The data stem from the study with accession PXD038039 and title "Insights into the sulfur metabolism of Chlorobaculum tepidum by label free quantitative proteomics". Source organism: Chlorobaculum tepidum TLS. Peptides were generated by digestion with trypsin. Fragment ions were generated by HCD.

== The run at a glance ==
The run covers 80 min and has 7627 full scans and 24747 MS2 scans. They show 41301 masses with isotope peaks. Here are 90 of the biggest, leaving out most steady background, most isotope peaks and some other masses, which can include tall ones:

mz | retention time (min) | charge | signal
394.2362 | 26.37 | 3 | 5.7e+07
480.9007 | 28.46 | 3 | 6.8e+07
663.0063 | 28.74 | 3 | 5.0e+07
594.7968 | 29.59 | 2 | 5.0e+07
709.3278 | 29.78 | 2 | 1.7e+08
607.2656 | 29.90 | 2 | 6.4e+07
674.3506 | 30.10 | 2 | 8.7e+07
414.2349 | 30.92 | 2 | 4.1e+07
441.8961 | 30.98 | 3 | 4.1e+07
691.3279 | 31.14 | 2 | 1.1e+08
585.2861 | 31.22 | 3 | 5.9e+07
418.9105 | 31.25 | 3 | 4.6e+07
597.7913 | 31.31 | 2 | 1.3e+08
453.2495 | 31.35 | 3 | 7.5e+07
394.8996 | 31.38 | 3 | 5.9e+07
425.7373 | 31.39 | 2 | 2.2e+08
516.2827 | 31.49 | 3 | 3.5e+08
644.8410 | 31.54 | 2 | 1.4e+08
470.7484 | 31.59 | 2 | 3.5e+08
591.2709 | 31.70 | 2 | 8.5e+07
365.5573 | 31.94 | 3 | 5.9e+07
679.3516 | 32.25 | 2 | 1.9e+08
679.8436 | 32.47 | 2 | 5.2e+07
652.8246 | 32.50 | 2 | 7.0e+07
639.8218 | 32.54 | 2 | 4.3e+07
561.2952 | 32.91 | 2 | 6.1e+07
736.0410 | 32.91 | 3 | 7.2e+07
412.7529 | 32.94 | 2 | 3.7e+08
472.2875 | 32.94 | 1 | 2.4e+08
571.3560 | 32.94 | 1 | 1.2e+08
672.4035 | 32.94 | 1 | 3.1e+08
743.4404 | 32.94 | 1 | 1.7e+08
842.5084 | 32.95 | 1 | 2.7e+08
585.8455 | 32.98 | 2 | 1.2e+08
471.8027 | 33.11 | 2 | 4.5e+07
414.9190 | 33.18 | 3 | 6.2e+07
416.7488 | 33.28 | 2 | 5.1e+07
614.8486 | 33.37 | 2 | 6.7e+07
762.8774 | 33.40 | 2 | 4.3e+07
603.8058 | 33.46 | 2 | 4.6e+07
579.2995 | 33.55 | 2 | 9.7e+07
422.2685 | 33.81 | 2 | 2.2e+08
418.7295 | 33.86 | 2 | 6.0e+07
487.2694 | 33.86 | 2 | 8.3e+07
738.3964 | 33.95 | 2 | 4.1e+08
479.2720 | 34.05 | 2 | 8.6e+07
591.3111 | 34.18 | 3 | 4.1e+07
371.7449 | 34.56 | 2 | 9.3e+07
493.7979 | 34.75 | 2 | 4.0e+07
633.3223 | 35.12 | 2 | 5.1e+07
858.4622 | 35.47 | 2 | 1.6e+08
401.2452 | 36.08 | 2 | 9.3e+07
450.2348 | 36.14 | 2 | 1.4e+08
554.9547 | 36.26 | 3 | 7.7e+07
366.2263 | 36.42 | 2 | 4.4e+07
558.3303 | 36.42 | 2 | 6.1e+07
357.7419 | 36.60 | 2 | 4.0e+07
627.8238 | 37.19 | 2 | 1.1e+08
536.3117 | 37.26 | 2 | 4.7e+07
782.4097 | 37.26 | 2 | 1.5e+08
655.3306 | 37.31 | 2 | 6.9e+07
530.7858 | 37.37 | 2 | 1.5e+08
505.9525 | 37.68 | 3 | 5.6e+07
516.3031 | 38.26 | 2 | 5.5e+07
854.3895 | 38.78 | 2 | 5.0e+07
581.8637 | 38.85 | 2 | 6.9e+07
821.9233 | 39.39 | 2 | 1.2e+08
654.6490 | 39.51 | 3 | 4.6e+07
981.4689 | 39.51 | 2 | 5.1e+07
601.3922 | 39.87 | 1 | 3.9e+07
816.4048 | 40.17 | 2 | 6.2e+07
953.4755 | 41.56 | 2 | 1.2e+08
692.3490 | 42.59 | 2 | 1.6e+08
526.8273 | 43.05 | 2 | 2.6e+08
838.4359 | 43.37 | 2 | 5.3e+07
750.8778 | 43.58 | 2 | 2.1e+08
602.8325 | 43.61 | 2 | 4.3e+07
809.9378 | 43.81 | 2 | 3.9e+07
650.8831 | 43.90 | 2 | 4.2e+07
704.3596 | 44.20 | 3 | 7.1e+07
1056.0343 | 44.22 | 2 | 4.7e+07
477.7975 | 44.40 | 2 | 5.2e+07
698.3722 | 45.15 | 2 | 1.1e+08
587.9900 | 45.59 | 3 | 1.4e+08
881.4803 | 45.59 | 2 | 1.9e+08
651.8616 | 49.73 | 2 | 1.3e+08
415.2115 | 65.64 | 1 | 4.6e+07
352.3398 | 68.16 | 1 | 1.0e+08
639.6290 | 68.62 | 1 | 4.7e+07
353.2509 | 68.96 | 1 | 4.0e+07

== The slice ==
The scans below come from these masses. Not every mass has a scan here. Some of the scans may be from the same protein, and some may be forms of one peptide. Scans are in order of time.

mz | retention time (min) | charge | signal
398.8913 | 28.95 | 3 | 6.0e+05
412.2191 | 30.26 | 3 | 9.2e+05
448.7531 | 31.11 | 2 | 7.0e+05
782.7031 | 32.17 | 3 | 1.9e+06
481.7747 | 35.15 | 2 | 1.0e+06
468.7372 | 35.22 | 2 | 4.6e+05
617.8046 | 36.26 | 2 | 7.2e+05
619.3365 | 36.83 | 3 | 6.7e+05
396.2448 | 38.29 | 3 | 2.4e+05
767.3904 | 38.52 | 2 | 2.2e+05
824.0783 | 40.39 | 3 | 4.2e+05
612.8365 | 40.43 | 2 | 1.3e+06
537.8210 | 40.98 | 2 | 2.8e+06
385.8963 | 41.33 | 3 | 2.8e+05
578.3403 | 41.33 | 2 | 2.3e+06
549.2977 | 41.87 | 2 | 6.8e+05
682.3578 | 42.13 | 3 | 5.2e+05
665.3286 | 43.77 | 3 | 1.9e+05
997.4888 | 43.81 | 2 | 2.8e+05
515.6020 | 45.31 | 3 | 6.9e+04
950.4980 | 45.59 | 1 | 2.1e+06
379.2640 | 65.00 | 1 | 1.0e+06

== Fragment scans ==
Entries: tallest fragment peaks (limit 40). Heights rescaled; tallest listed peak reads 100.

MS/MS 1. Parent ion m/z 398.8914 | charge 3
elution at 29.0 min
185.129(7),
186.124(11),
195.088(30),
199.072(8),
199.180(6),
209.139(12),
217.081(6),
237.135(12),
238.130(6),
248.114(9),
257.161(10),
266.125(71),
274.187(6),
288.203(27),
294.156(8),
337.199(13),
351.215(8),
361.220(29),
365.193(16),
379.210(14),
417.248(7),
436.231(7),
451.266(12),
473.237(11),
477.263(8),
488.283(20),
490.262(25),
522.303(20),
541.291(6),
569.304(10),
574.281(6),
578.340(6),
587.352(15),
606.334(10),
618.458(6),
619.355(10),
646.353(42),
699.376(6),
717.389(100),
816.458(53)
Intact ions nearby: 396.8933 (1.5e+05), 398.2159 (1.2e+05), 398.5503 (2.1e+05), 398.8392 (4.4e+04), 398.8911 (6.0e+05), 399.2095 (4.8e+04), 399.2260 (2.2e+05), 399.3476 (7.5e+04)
Peak annotations:
- 274.187: y2 +VR
- 361.220: y3 +S
- 490.262: y4 +E
- 646.353: y6 +GV
- 717.389: y7 +A
- 816.458: y8 +V
- 477.263: y9 2+ +H
- 541.291: y11 2+ +AG
- 185.129: b2 +IA
- 379.210: b4 +GH
- 606.334: b7 +VAG
- 257.161: y2-NH3
- 473.237: y4-NH3
- 699.376: y7-H2O
- 351.215: a4
- 578.340: a7
- 195.088: internal GH
- 199.072: internal ES-H2O
- 209.139: internal HV-CO
- 217.081: internal ES
- 237.135: internal HV
- 266.125: internal AGH
- 294.156: internal GHV
- 365.193: internal AGHV
Candidate peptides:
#1 IAGHVAGVESVR [secure]
From: Isoprenyl transferase (uppS, Q8KFQ5)

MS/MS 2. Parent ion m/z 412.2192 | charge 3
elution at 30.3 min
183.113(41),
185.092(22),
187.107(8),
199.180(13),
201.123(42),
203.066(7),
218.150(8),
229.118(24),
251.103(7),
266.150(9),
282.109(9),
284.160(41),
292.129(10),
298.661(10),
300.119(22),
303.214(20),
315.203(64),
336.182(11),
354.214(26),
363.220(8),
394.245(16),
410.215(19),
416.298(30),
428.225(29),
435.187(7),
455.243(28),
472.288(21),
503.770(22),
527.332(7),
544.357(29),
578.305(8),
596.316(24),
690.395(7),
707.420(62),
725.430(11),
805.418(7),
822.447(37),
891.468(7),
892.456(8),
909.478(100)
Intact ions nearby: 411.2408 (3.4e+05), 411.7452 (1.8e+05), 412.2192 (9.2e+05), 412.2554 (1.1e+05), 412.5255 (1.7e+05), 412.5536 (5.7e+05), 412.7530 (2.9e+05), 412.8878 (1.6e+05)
Peak annotations:
- 303.214: y2 +KR
- 416.298: y3 +I
- 544.357: y4 +Q
- 707.420: y5 +Y
- 354.214: y5 2+
- 822.447: y6 +D
- 909.478: y7 +S
- 455.243: y7 2+
- 503.770: y8 2+ +P
- 336.182: y8 3+
- 229.118: b2 +LD
- 527.332: y4-NH3
- 690.395: y5-NH3
- 805.418: y6-NH3
- 891.468: y7-H2O
- 892.456: y7-NH3
- 201.123: a2
- 185.092: internal PS
- 203.066: internal SD
- 282.109: internal DPS-H2O
- 292.129: internal YQ
- 300.119: internal DPS
Candidate peptides:
#1 LDPSDYQIKR [secure]
From: Multidrug resistance protein A (emrA, Q8KG63)

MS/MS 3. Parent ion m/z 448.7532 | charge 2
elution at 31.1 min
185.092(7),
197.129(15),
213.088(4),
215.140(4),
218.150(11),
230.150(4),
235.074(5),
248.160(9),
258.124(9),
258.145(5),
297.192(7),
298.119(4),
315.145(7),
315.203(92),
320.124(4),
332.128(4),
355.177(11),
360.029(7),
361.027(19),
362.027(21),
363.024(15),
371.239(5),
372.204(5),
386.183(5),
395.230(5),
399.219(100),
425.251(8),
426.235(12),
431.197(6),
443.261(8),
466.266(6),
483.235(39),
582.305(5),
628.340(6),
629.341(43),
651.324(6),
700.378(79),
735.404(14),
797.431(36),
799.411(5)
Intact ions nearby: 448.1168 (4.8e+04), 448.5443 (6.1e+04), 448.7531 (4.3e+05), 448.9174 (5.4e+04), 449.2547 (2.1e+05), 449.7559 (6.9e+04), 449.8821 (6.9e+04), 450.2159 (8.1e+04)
Peak annotations:
- 218.150: y2 +AK
- 315.203: y3 +P
- 443.261: y4 +Q
- 629.341: y5 +W
- 700.378: y6 +A
- 797.431: y7 +P
- 399.219: y7 2+
- 197.129: b2 +VP
- 582.305: b5 +AWQ
- 297.192: y3-H2O
- 425.251: y4-H2O
- 426.235: y4-NH3
- 258.124: internal AW
- 315.145: internal WQ
- 355.177: internal PAW
- 386.183: internal AWQ
- 483.235: internal PAWQ
- 651.324: internal PAWQPA
Candidate peptides:
#1 VPAWQPAK [secure]
From: prolyl oligopeptidase (CT1301, Q8KCV9)

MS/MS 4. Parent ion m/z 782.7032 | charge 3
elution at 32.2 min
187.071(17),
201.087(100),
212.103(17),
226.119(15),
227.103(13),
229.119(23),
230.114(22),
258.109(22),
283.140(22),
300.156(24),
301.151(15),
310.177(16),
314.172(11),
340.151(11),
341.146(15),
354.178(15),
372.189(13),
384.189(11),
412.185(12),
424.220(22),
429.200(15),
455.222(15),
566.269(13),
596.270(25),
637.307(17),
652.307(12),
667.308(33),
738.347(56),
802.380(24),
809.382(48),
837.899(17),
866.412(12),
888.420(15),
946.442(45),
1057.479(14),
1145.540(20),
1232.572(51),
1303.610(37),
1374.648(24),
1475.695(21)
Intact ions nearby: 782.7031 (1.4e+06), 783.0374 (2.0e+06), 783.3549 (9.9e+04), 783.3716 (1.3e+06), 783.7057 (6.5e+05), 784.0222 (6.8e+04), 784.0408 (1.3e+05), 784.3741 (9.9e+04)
Peak annotations:
- 310.177: y2 +YK
- 424.220: y3 +N
- 596.270: y5 +GD
- 667.308: y6 +A
- 738.347: y7 +A
- 809.382: y8 +A
- 946.442: y9 +H
- 1145.540: y11 +AQ
- 1232.572: y12 +S
- 1303.610: y13 +A
- 652.307: y13 2+
- 1374.648: y14 +A
- 1475.695: y15 +T
- 802.380: y17 2+ +GA
- 837.899: y18 2+ +A
- 888.420: y19 2+ +T
- 201.087: b2 +AE
- 314.172: b3 +L
- 429.200: b4 +D
- 1057.479: y10-NH3
- 187.071: internal DA
- 212.103: internal TAG-H2O
- 229.119: internal LD
- 230.114: internal TAG
- 258.109: internal DAA
- 300.156: internal LDA
- 301.151: internal ATAG
Candidate peptides:
#1 AELDAATAGATAASAQHAAAGDNYK [secure]
From: Multidrug resistance protein A (emrA, Q8KG63)

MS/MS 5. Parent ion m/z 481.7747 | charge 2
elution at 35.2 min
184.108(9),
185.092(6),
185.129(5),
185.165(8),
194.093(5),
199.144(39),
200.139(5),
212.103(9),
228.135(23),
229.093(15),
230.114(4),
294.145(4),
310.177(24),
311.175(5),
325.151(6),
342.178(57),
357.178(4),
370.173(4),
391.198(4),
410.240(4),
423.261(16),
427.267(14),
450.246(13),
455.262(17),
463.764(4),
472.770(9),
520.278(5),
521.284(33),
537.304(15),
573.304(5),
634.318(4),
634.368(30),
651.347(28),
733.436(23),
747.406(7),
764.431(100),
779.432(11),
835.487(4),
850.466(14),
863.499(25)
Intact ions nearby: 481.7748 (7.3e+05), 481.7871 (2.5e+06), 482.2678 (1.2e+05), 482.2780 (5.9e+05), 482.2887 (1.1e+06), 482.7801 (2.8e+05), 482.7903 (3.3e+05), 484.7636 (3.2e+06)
Peak annotations:
- 450.246: y3 +FQR
- 521.284: y4 +A
- 634.368: y5 +L
- 733.436: y6 +V
- 230.114: b2 +QT
- 212.103: b2-H2O
- 311.175: b3-H2O
- 472.770: precursor-H2O 2+
Candidate peptides:
#1 QTVLAFQR [secure]
From: CRISPR-associated protein, CT1976 family (CT1976, Q8KB22)
Probable co-eluting peptide: VVLNNLYK [z=2] - b2 199.144, y2 310.177, y3 423.261, y4 537.304, y5 651.347, y6 764.431, y7 863.499

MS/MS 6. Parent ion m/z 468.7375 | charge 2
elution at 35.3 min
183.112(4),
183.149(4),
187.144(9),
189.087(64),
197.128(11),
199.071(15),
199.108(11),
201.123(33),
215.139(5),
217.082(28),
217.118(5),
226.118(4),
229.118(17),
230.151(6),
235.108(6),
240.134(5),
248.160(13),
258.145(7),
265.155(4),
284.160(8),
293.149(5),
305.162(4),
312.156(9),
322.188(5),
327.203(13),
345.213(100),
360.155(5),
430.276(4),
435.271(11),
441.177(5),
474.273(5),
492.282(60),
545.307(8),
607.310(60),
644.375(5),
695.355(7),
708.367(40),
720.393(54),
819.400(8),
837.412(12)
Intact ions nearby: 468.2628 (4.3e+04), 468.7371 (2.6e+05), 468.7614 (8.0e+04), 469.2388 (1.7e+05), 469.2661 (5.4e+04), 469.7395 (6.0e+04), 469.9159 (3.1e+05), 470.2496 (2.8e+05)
Peak annotations:
- 248.160: y2 +TK
- 345.213: y3 +P
- 492.282: y4 +F
- 607.310: y5 +D
- 720.393: y6 +L
- 217.082: b2 +DT
- 230.151: y2-H2O
- 327.203: y3-H2O
- 474.273: y4-H2O
- 199.071: b2-H2O
- 312.156: b3-H2O
- 189.087: a2
- 187.144: internal TL-CO
- 197.128: internal TL-H2O
- 199.108: internal PT
- 201.123: internal LD-CO
- 215.139: internal TL
- 229.118: internal LD
- 360.155: internal DFP
Candidate peptides:
#1 DTLDFPTK [secure]
From: CRISPR-associated protein, CT1976 family (CT1976, Q8KB22)

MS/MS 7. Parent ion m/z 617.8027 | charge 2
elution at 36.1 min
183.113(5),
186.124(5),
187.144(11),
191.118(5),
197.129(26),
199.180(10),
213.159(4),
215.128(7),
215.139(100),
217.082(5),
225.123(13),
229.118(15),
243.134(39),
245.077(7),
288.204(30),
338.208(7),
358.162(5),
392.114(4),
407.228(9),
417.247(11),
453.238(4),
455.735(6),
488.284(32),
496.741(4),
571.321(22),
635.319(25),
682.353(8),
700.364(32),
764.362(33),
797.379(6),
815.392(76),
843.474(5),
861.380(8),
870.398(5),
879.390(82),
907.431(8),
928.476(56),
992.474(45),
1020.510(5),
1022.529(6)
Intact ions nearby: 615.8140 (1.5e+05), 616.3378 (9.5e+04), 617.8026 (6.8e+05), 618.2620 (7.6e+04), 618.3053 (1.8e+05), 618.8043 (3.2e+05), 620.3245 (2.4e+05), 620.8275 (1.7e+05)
Peak annotations:
- 288.204: y2 +LR
- 417.247: y3 +E
- 488.284: y4 +A
- 635.319: y5 +M[Oxidation]
- 764.362: y6 +E
- 879.390: y7 +D
- 992.474: y8 +L
- 496.741: y8 2+
- 243.134: b2 +EL
- 571.321: y5-CH4SO
- 700.364: y6-CH4SO
- 815.392: y7-CH4SO
- 861.380: y7-H2O
- 928.476: y8-CH4SO
- 225.123: b2-H2O
- 338.208: b3-H2O
- 453.238: b4-H2O
- 215.139: a2
- 217.082: internal DE-CO
- 229.118: internal LD
- 245.077: internal DE
- 358.162: internal LDE
- 392.114: internal DEM[Oxidation]
Candidate peptides:
#1 ELLDEM[Oxidation]AELR [secure]
From: CRISPR-associated protein, CT1976 family (CT1976, Q8KB22)

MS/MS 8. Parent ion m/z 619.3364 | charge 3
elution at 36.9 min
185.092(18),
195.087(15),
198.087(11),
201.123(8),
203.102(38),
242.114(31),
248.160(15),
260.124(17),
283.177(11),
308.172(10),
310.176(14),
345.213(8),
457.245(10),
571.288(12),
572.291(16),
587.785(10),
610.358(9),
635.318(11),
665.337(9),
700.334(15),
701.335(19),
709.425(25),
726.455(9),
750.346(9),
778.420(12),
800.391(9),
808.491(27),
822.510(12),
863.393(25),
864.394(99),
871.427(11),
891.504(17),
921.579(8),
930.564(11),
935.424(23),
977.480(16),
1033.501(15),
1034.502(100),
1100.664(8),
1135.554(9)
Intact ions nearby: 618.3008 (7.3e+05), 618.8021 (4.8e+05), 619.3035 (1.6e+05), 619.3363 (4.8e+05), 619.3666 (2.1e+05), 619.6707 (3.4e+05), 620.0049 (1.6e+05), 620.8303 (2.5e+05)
Peak annotations:
- 635.318: y5
- 750.346: y6 +D
- 864.394: y7 +N
- 935.424: y8 +A
- 709.425: b7
- 808.491: b8 +V
- 921.579: b9 +L
- 800.391: y7-CH4SO
- 871.427: y8-CH4SO
- 283.177: internal PGK
- 610.358: internal PGKVVE
Candidate peptides:
#1 VPGKVVEVLANDNQM[Oxidation]VK [probable]
From: Multidrug resistance protein A (emrA, Q8KG63)
Probable co-eluting peptide: TTGLYENFYK [z=2] - b2 203.102, b3 260.124, y2 310.176, y3 457.245, y4 571.288, y5 700.334, y6 863.393, y8 1033.501

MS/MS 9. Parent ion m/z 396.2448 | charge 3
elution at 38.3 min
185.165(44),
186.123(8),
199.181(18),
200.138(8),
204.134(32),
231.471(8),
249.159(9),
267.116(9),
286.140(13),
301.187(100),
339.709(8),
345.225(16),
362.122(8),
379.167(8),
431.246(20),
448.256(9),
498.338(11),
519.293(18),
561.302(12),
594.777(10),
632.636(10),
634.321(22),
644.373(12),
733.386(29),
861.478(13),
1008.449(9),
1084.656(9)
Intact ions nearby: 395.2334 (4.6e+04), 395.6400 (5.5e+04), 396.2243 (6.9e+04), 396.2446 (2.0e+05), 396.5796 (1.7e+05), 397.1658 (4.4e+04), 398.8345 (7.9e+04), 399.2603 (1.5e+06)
Peak annotations:
- 204.134: y2 +GK
- 301.187: y3 +P
- 448.256: y4 +F
- 519.293: y5 +A
- 634.321: y6 +D
- 733.386: y7 +V
- 861.478: y8 +K
- 431.246: y8 2+
- 186.123: y2-H2O
- 185.165: a2
- 286.140: internal VDA
Candidate peptides:
#1 VIIKVDAFPGK [secure]
From: Multidrug resistance protein A (emrA, Q8KG63)

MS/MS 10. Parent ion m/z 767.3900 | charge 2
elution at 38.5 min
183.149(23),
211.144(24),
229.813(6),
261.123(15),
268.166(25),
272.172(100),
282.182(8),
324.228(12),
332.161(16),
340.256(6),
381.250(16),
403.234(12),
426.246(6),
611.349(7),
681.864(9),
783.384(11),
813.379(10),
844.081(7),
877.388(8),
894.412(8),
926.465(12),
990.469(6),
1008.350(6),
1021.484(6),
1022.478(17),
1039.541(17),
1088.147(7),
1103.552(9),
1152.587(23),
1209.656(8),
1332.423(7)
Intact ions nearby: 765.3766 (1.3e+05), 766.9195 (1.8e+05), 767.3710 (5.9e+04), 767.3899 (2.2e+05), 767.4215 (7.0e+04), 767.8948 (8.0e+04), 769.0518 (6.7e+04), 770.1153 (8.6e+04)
Peak annotations:
- 272.172: y2 +PR
- 877.388: y8
- 990.469: y9 +I
- 1103.552: y10 +L
- 261.123: b2 +YP
- 332.161: b3 +A
- 926.465: y9-CH4SO
- 1209.656: y12-CH4SO
- 268.166: internal PAV
- 381.250: internal PAVL
Candidate peptides:
#1 YPAVLITAGM[Oxidation]NDPR [probable]
From: prolyl oligopeptidase (CT1301, Q8KCV9)

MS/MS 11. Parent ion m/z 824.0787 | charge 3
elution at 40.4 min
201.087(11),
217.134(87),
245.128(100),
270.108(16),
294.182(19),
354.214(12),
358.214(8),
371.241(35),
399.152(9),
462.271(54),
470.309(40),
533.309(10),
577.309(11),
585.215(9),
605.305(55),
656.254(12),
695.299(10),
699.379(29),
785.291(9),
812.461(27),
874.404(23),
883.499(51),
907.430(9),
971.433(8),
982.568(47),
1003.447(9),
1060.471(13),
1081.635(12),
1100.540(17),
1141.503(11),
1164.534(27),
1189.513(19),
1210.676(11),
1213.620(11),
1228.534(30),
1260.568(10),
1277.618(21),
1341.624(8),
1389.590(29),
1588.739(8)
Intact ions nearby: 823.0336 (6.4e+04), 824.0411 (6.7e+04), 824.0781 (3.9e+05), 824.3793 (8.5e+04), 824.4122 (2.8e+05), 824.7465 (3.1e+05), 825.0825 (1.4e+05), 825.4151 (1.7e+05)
Peak annotations:
- 371.241: y3 +PVR
- 470.309: y4 +V
- 699.379: y6 +ND
- 812.461: y7 +L
- 883.499: y8 +A
- 982.568: y9 +V
- 1081.635: y10 +V
- 1210.676: y11 +E
- 605.305: b5
- 874.404: b8 +PGD
- 1003.447: b9 +E
- 1060.471: b10 +G
- 1189.513: b11 +E
- 1389.590: b13 +AE
- 695.299: b13 2+
- 354.214: y3-NH3
- 577.309: a5
- 201.087: internal EA
- 270.108: internal PGD
- 399.152: internal PGDE
- 585.215: internal PGDEGE
Candidate peptides:
#1 VRDYAPGDEGEAEVVALNDVPVR [secure]
From: CRISPR-associated protein, CT1976 family (CT1976, Q8KB22)

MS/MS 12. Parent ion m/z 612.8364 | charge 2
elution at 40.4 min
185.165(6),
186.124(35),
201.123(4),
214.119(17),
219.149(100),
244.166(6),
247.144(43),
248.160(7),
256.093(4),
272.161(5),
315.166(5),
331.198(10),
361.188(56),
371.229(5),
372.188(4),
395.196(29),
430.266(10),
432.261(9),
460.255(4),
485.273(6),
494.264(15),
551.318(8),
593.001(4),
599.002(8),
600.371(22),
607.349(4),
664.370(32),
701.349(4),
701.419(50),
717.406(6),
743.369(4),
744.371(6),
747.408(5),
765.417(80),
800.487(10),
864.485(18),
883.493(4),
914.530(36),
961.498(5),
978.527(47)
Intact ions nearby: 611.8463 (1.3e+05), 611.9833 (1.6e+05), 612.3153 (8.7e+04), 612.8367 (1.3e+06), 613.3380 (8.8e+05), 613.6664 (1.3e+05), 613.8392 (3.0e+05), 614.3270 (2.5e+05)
Peak annotations:
- 248.160: y2 +TK
- 395.196: y3 +M[Oxidation]
- 494.264: y4 +V
- 607.349: y5 +L
- 664.370: y6 +G
- 765.417: y7 +T
- 864.485: y8 +V
- 978.527: y9 +N
- 247.144: b2 +FV
- 361.188: b3 +N
- 460.255: b4 +V
- 331.198: y3-CH4SO
- 430.266: y4-CH4SO
- 600.371: y6-CH4SO
- 701.419: y7-CH4SO
- 747.408: y7-H2O
- 800.487: y8-CH4SO
- 914.530: y9-CH4SO
- 961.498: y9-NH3
- 219.149: a2
- 432.261: a4
- 186.124: internal VN-CO
- 201.123: internal VT
- 214.119: internal VN
- 272.161: internal TGL
- 315.166: internal NVT
- 371.229: internal VTGL
- 372.188: internal NVTG
Candidate peptides:
#1 FVNVTGLVM[Oxidation]TK [secure]
From: Signal recognition particle receptor FtsY (ftsY, Q8KFX0)

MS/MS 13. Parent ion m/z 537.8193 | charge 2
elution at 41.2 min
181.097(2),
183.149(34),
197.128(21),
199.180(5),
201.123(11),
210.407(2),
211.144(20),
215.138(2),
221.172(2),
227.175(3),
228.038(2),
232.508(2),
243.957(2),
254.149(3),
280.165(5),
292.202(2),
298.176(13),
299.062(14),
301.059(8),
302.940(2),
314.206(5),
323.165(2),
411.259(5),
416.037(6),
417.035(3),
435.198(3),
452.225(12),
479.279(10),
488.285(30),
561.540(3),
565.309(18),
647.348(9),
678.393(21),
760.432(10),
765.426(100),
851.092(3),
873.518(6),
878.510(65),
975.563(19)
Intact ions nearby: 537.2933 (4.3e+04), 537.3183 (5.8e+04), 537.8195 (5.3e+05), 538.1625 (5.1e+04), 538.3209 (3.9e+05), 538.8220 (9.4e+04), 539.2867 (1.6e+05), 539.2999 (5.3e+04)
Peak annotations:
- 452.225: y3 +YNR
- 565.309: y4 +I
- 678.393: y5 +L
- 765.426: y6 +S
- 878.510: y7 +L
- 975.563: y8 +P
- 488.285: y8 2+
- 197.128: b2 +VP
- 435.198: y3-NH3
- 479.279: y8-H2O 2+
- 292.202: b3-H2O
- 183.149: internal PL-CO
- 199.180: internal LI-CO
- 201.123: internal LS
- 211.144: internal PL
- 227.175: internal LI
- 280.165: internal PLS-H2O
- 298.176: internal PLS
- 314.206: internal LSL
- 411.259: internal PLSL
Candidate peptides:
#1 VPLSLIYNR [secure]
From: prolyl oligopeptidase (CT1301, Q8KCV9)

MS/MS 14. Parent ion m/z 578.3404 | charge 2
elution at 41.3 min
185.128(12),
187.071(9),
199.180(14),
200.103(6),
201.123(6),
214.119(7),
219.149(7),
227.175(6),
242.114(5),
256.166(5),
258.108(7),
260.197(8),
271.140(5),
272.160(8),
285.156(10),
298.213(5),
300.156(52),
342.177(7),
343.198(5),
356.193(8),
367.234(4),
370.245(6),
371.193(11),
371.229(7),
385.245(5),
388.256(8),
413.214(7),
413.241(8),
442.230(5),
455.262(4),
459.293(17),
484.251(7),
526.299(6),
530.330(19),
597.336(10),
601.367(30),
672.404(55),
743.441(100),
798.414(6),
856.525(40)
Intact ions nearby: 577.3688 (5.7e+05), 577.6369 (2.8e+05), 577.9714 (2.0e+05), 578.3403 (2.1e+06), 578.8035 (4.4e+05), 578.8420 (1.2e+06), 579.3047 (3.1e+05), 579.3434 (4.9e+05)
Peak annotations:
- 260.197: y2 +IK
- 388.256: y3 +Q
- 459.293: y4 +A
- 530.330: y5 +A
- 601.367: y6 +A
- 672.404: y7 +A
- 743.441: y8 +A
- 856.525: y9 +I
- 187.071: b2 +AD
- 300.156: b3 +I
- 413.241: b4 +I
- 370.245: y3-H2O
- 371.229: y3-NH3
- 272.160: a3
- 385.245: a4
- 185.128: internal IA
- 199.180: internal II-CO
- 200.103: internal AQ
- 214.119: internal AAA
- 227.175: internal II
- 256.166: internal IAA
- 271.140: internal AAQ
- 285.156: internal AAAA
- 298.213: internal IIA
- 342.177: internal AAAQ
Candidate peptides:
#1 ADIIAAAAAQIK [secure]
From: Multidrug resistance protein A (emrA, Q8KG63)

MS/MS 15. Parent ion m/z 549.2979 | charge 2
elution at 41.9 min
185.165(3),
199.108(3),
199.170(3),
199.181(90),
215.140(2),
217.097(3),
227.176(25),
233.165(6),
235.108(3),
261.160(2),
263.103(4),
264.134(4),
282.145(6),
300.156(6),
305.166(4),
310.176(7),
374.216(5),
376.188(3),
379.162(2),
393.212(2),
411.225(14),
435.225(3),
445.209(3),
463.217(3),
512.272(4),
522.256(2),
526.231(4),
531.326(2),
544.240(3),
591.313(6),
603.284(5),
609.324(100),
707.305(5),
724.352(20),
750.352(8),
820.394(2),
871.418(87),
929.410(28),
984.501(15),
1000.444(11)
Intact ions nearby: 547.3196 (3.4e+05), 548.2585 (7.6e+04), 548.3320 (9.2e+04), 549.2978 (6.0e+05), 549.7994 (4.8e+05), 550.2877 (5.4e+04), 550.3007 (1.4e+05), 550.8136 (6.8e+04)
Peak annotations:
- 310.176: y2 +YK
- 411.225: y3 +T
- 512.272: y4 +T
- 609.324: y5 +P
- 305.166: y5 2+
- 724.352: y6 +D
- 871.418: y7 +F
- 984.501: y8 +L
- 227.176: b2 +LL
- 393.212: y3-H2O
- 591.313: y5-H2O
- 199.181: a2
- 199.108: internal PT
- 233.165: internal LF-CO
- 235.108: internal FD-CO
- 261.160: internal LF
- 263.103: internal FD
- 282.145: internal PTT-H2O
- 300.156: internal PTT
- 376.188: internal LFD
- 463.217: internal PTTY
Candidate peptides:
#1 LLFDPTTYK [secure]
From: prolyl oligopeptidase (CT1301, Q8KCV9)

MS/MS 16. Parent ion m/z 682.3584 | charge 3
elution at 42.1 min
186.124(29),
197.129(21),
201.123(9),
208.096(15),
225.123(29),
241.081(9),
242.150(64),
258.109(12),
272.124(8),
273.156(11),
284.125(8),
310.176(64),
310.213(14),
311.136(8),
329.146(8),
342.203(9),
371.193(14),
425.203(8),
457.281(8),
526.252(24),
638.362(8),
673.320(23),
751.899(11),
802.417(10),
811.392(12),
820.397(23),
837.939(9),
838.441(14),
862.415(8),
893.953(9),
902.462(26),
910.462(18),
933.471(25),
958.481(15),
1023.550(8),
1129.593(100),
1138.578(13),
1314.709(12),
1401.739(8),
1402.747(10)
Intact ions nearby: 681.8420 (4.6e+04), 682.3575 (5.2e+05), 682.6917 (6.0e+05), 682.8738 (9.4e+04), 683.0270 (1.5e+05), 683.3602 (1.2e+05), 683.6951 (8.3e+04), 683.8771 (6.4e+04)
Peak annotations:
- 310.176: y2 +YK
- 425.203: y3 +D
- 526.252: y4 +T
- 673.320: y5 +F
- 933.471: y7 +LF
- 1129.593: y9 +PV
- 1314.709: y11 +GK
- 1401.739: y12 +S
- 751.899: y13 2+ +T
- 802.417: y14 2+ +T
- 837.939: y15 2+ +A
- 902.462: y16 2+ +E
- 242.150: b2 +LQ
- 371.193: b3 +E
- 893.953: y16-NH3 2+
- 225.123: b2-NH3
- 186.124: internal GK
- 197.129: internal PV
- 258.109: internal QE
- 273.156: internal SGK
- 310.213: internal PVL
- 311.136: internal QEA-H2O
- 329.146: internal QEA
- 457.281: internal PVLF
- 838.441: y15 2+ iso1
- 1402.747: y12 iso1
Candidate peptides:
#1 LQEATTSGKPVLFFTDYK [secure]
From: prolyl oligopeptidase (CT1301, Q8KCV9)

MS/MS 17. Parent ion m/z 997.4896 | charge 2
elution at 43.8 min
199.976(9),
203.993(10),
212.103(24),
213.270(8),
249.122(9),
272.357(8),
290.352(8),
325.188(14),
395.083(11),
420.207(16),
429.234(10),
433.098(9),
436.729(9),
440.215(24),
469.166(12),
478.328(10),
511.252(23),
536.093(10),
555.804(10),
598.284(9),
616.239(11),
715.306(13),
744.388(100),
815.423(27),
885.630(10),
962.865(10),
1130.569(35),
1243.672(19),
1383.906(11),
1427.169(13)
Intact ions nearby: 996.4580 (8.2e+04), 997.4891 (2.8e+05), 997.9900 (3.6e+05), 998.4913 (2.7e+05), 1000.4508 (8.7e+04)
Peak annotations:
- 420.207: y4
- 744.388: y7 +PNI
- 815.423: y8 +A
- 1130.569: y11 +SEV
- 1243.672: y12 +I
- 325.188: internal PNI
- 429.234: internal VISE
- 440.215: internal PNID
- 511.252: internal PNIDA
- 598.284: internal PNIDAS
Candidate peptides:
#1 DGSGSTFVISEVAPNIDASK [probable]
From: prolyl oligopeptidase (CT1301, Q8KCV9)

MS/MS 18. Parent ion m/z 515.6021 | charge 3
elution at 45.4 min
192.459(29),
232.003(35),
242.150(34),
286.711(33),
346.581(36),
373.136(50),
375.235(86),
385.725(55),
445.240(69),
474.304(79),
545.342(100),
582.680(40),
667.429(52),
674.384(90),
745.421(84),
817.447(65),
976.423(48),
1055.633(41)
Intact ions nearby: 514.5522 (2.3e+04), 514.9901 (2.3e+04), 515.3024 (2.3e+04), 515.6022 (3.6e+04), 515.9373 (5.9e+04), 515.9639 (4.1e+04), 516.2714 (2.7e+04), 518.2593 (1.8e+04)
Peak annotations:
- 375.235: y3 +LSR
- 474.304: y4 +V
- 545.342: y5 +A
- 674.384: y6 +E
- 745.421: y7 +A
- 373.136: internal NEE
Candidate peptides:
#1 GGSLNEEIAEAVLSR [probable]
From: Ribosomal RNA small subunit methyltransferase G (rsmG, Q8KAK0)

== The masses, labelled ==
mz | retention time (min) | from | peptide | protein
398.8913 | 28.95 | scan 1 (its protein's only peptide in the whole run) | IAGHVAGVESVR | uppS (rests on one peptide)
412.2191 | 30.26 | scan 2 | LDPSDYQIKR | emrA
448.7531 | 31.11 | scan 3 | VPAWQPAK | prolyl oligopeptidase (Q8KCV9)
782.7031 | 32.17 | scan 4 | AELDAATAGATAASAQHAAAGDNYK | emrA
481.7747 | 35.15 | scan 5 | QTVLAFQR | CRISPR-associated protein, CT1976 family (Q8KB22)
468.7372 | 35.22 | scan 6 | DTLDFPTK | CRISPR-associated protein, CT1976 family (Q8KB22)
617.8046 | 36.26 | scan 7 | ELLDEM[Oxidation]AELR | CRISPR-associated protein, CT1976 family (Q8KB22)
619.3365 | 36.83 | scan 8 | VPGKVVEVLANDNQM[Oxidation]VK | emrA
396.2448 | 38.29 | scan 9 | VIIKVDAFPGK | emrA
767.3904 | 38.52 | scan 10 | YPAVLITAGM[Oxidation]NDPR | prolyl oligopeptidase (Q8KCV9)
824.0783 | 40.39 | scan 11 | VRDYAPGDEGEAEVVALNDVPVR | CRISPR-associated protein, CT1976 family (Q8KB22)
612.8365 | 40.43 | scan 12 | FVNVTGLVM[Oxidation]TK | ftsY
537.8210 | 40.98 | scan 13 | VPLSLIYNR | prolyl oligopeptidase (Q8KCV9)
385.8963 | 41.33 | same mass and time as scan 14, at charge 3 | ADIIAAAAAQIK | emrA
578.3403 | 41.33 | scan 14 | ADIIAAAAAQIK | emrA
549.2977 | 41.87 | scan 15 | LLFDPTTYK | prolyl oligopeptidase (Q8KCV9)
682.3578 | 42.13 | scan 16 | LQEATTSGKPVLFFTDYK | prolyl oligopeptidase (Q8KCV9)
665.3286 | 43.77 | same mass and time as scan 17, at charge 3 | DGSGSTFVISEVAPNIDASK | prolyl oligopeptidase (Q8KCV9)
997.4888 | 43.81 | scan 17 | DGSGSTFVISEVAPNIDASK | prolyl oligopeptidase (Q8KCV9)
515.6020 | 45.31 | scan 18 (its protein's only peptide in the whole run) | GGSLNEEIAEAVLSR | rsmG (rests on one peptide)
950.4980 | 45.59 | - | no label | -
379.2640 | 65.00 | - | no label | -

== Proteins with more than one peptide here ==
- Scans 2, 4, 8, 9 and 14: 5 peptides of Multidrug resistance protein A (emrA, Q8KG63). These scans cover residues 71-87, 95-104, 123-134, 154-178 and 257-267 of its 330 residues.
- Scans 3, 10, 13, 15, 16 and 17: 6 peptides of prolyl oligopeptidase (CT1301, Q8KCV9). These scans cover residues 108-136, 445-453, 620-641 and 646-663 of its 695 residues.
- Scans 5, 6, 7 and 11: 4 peptides of CRISPR-associated protein, CT1976 family (CT1976, Q8KB22). These scans cover residues 27-34, 53-70 and 195-217 of its 238 residues.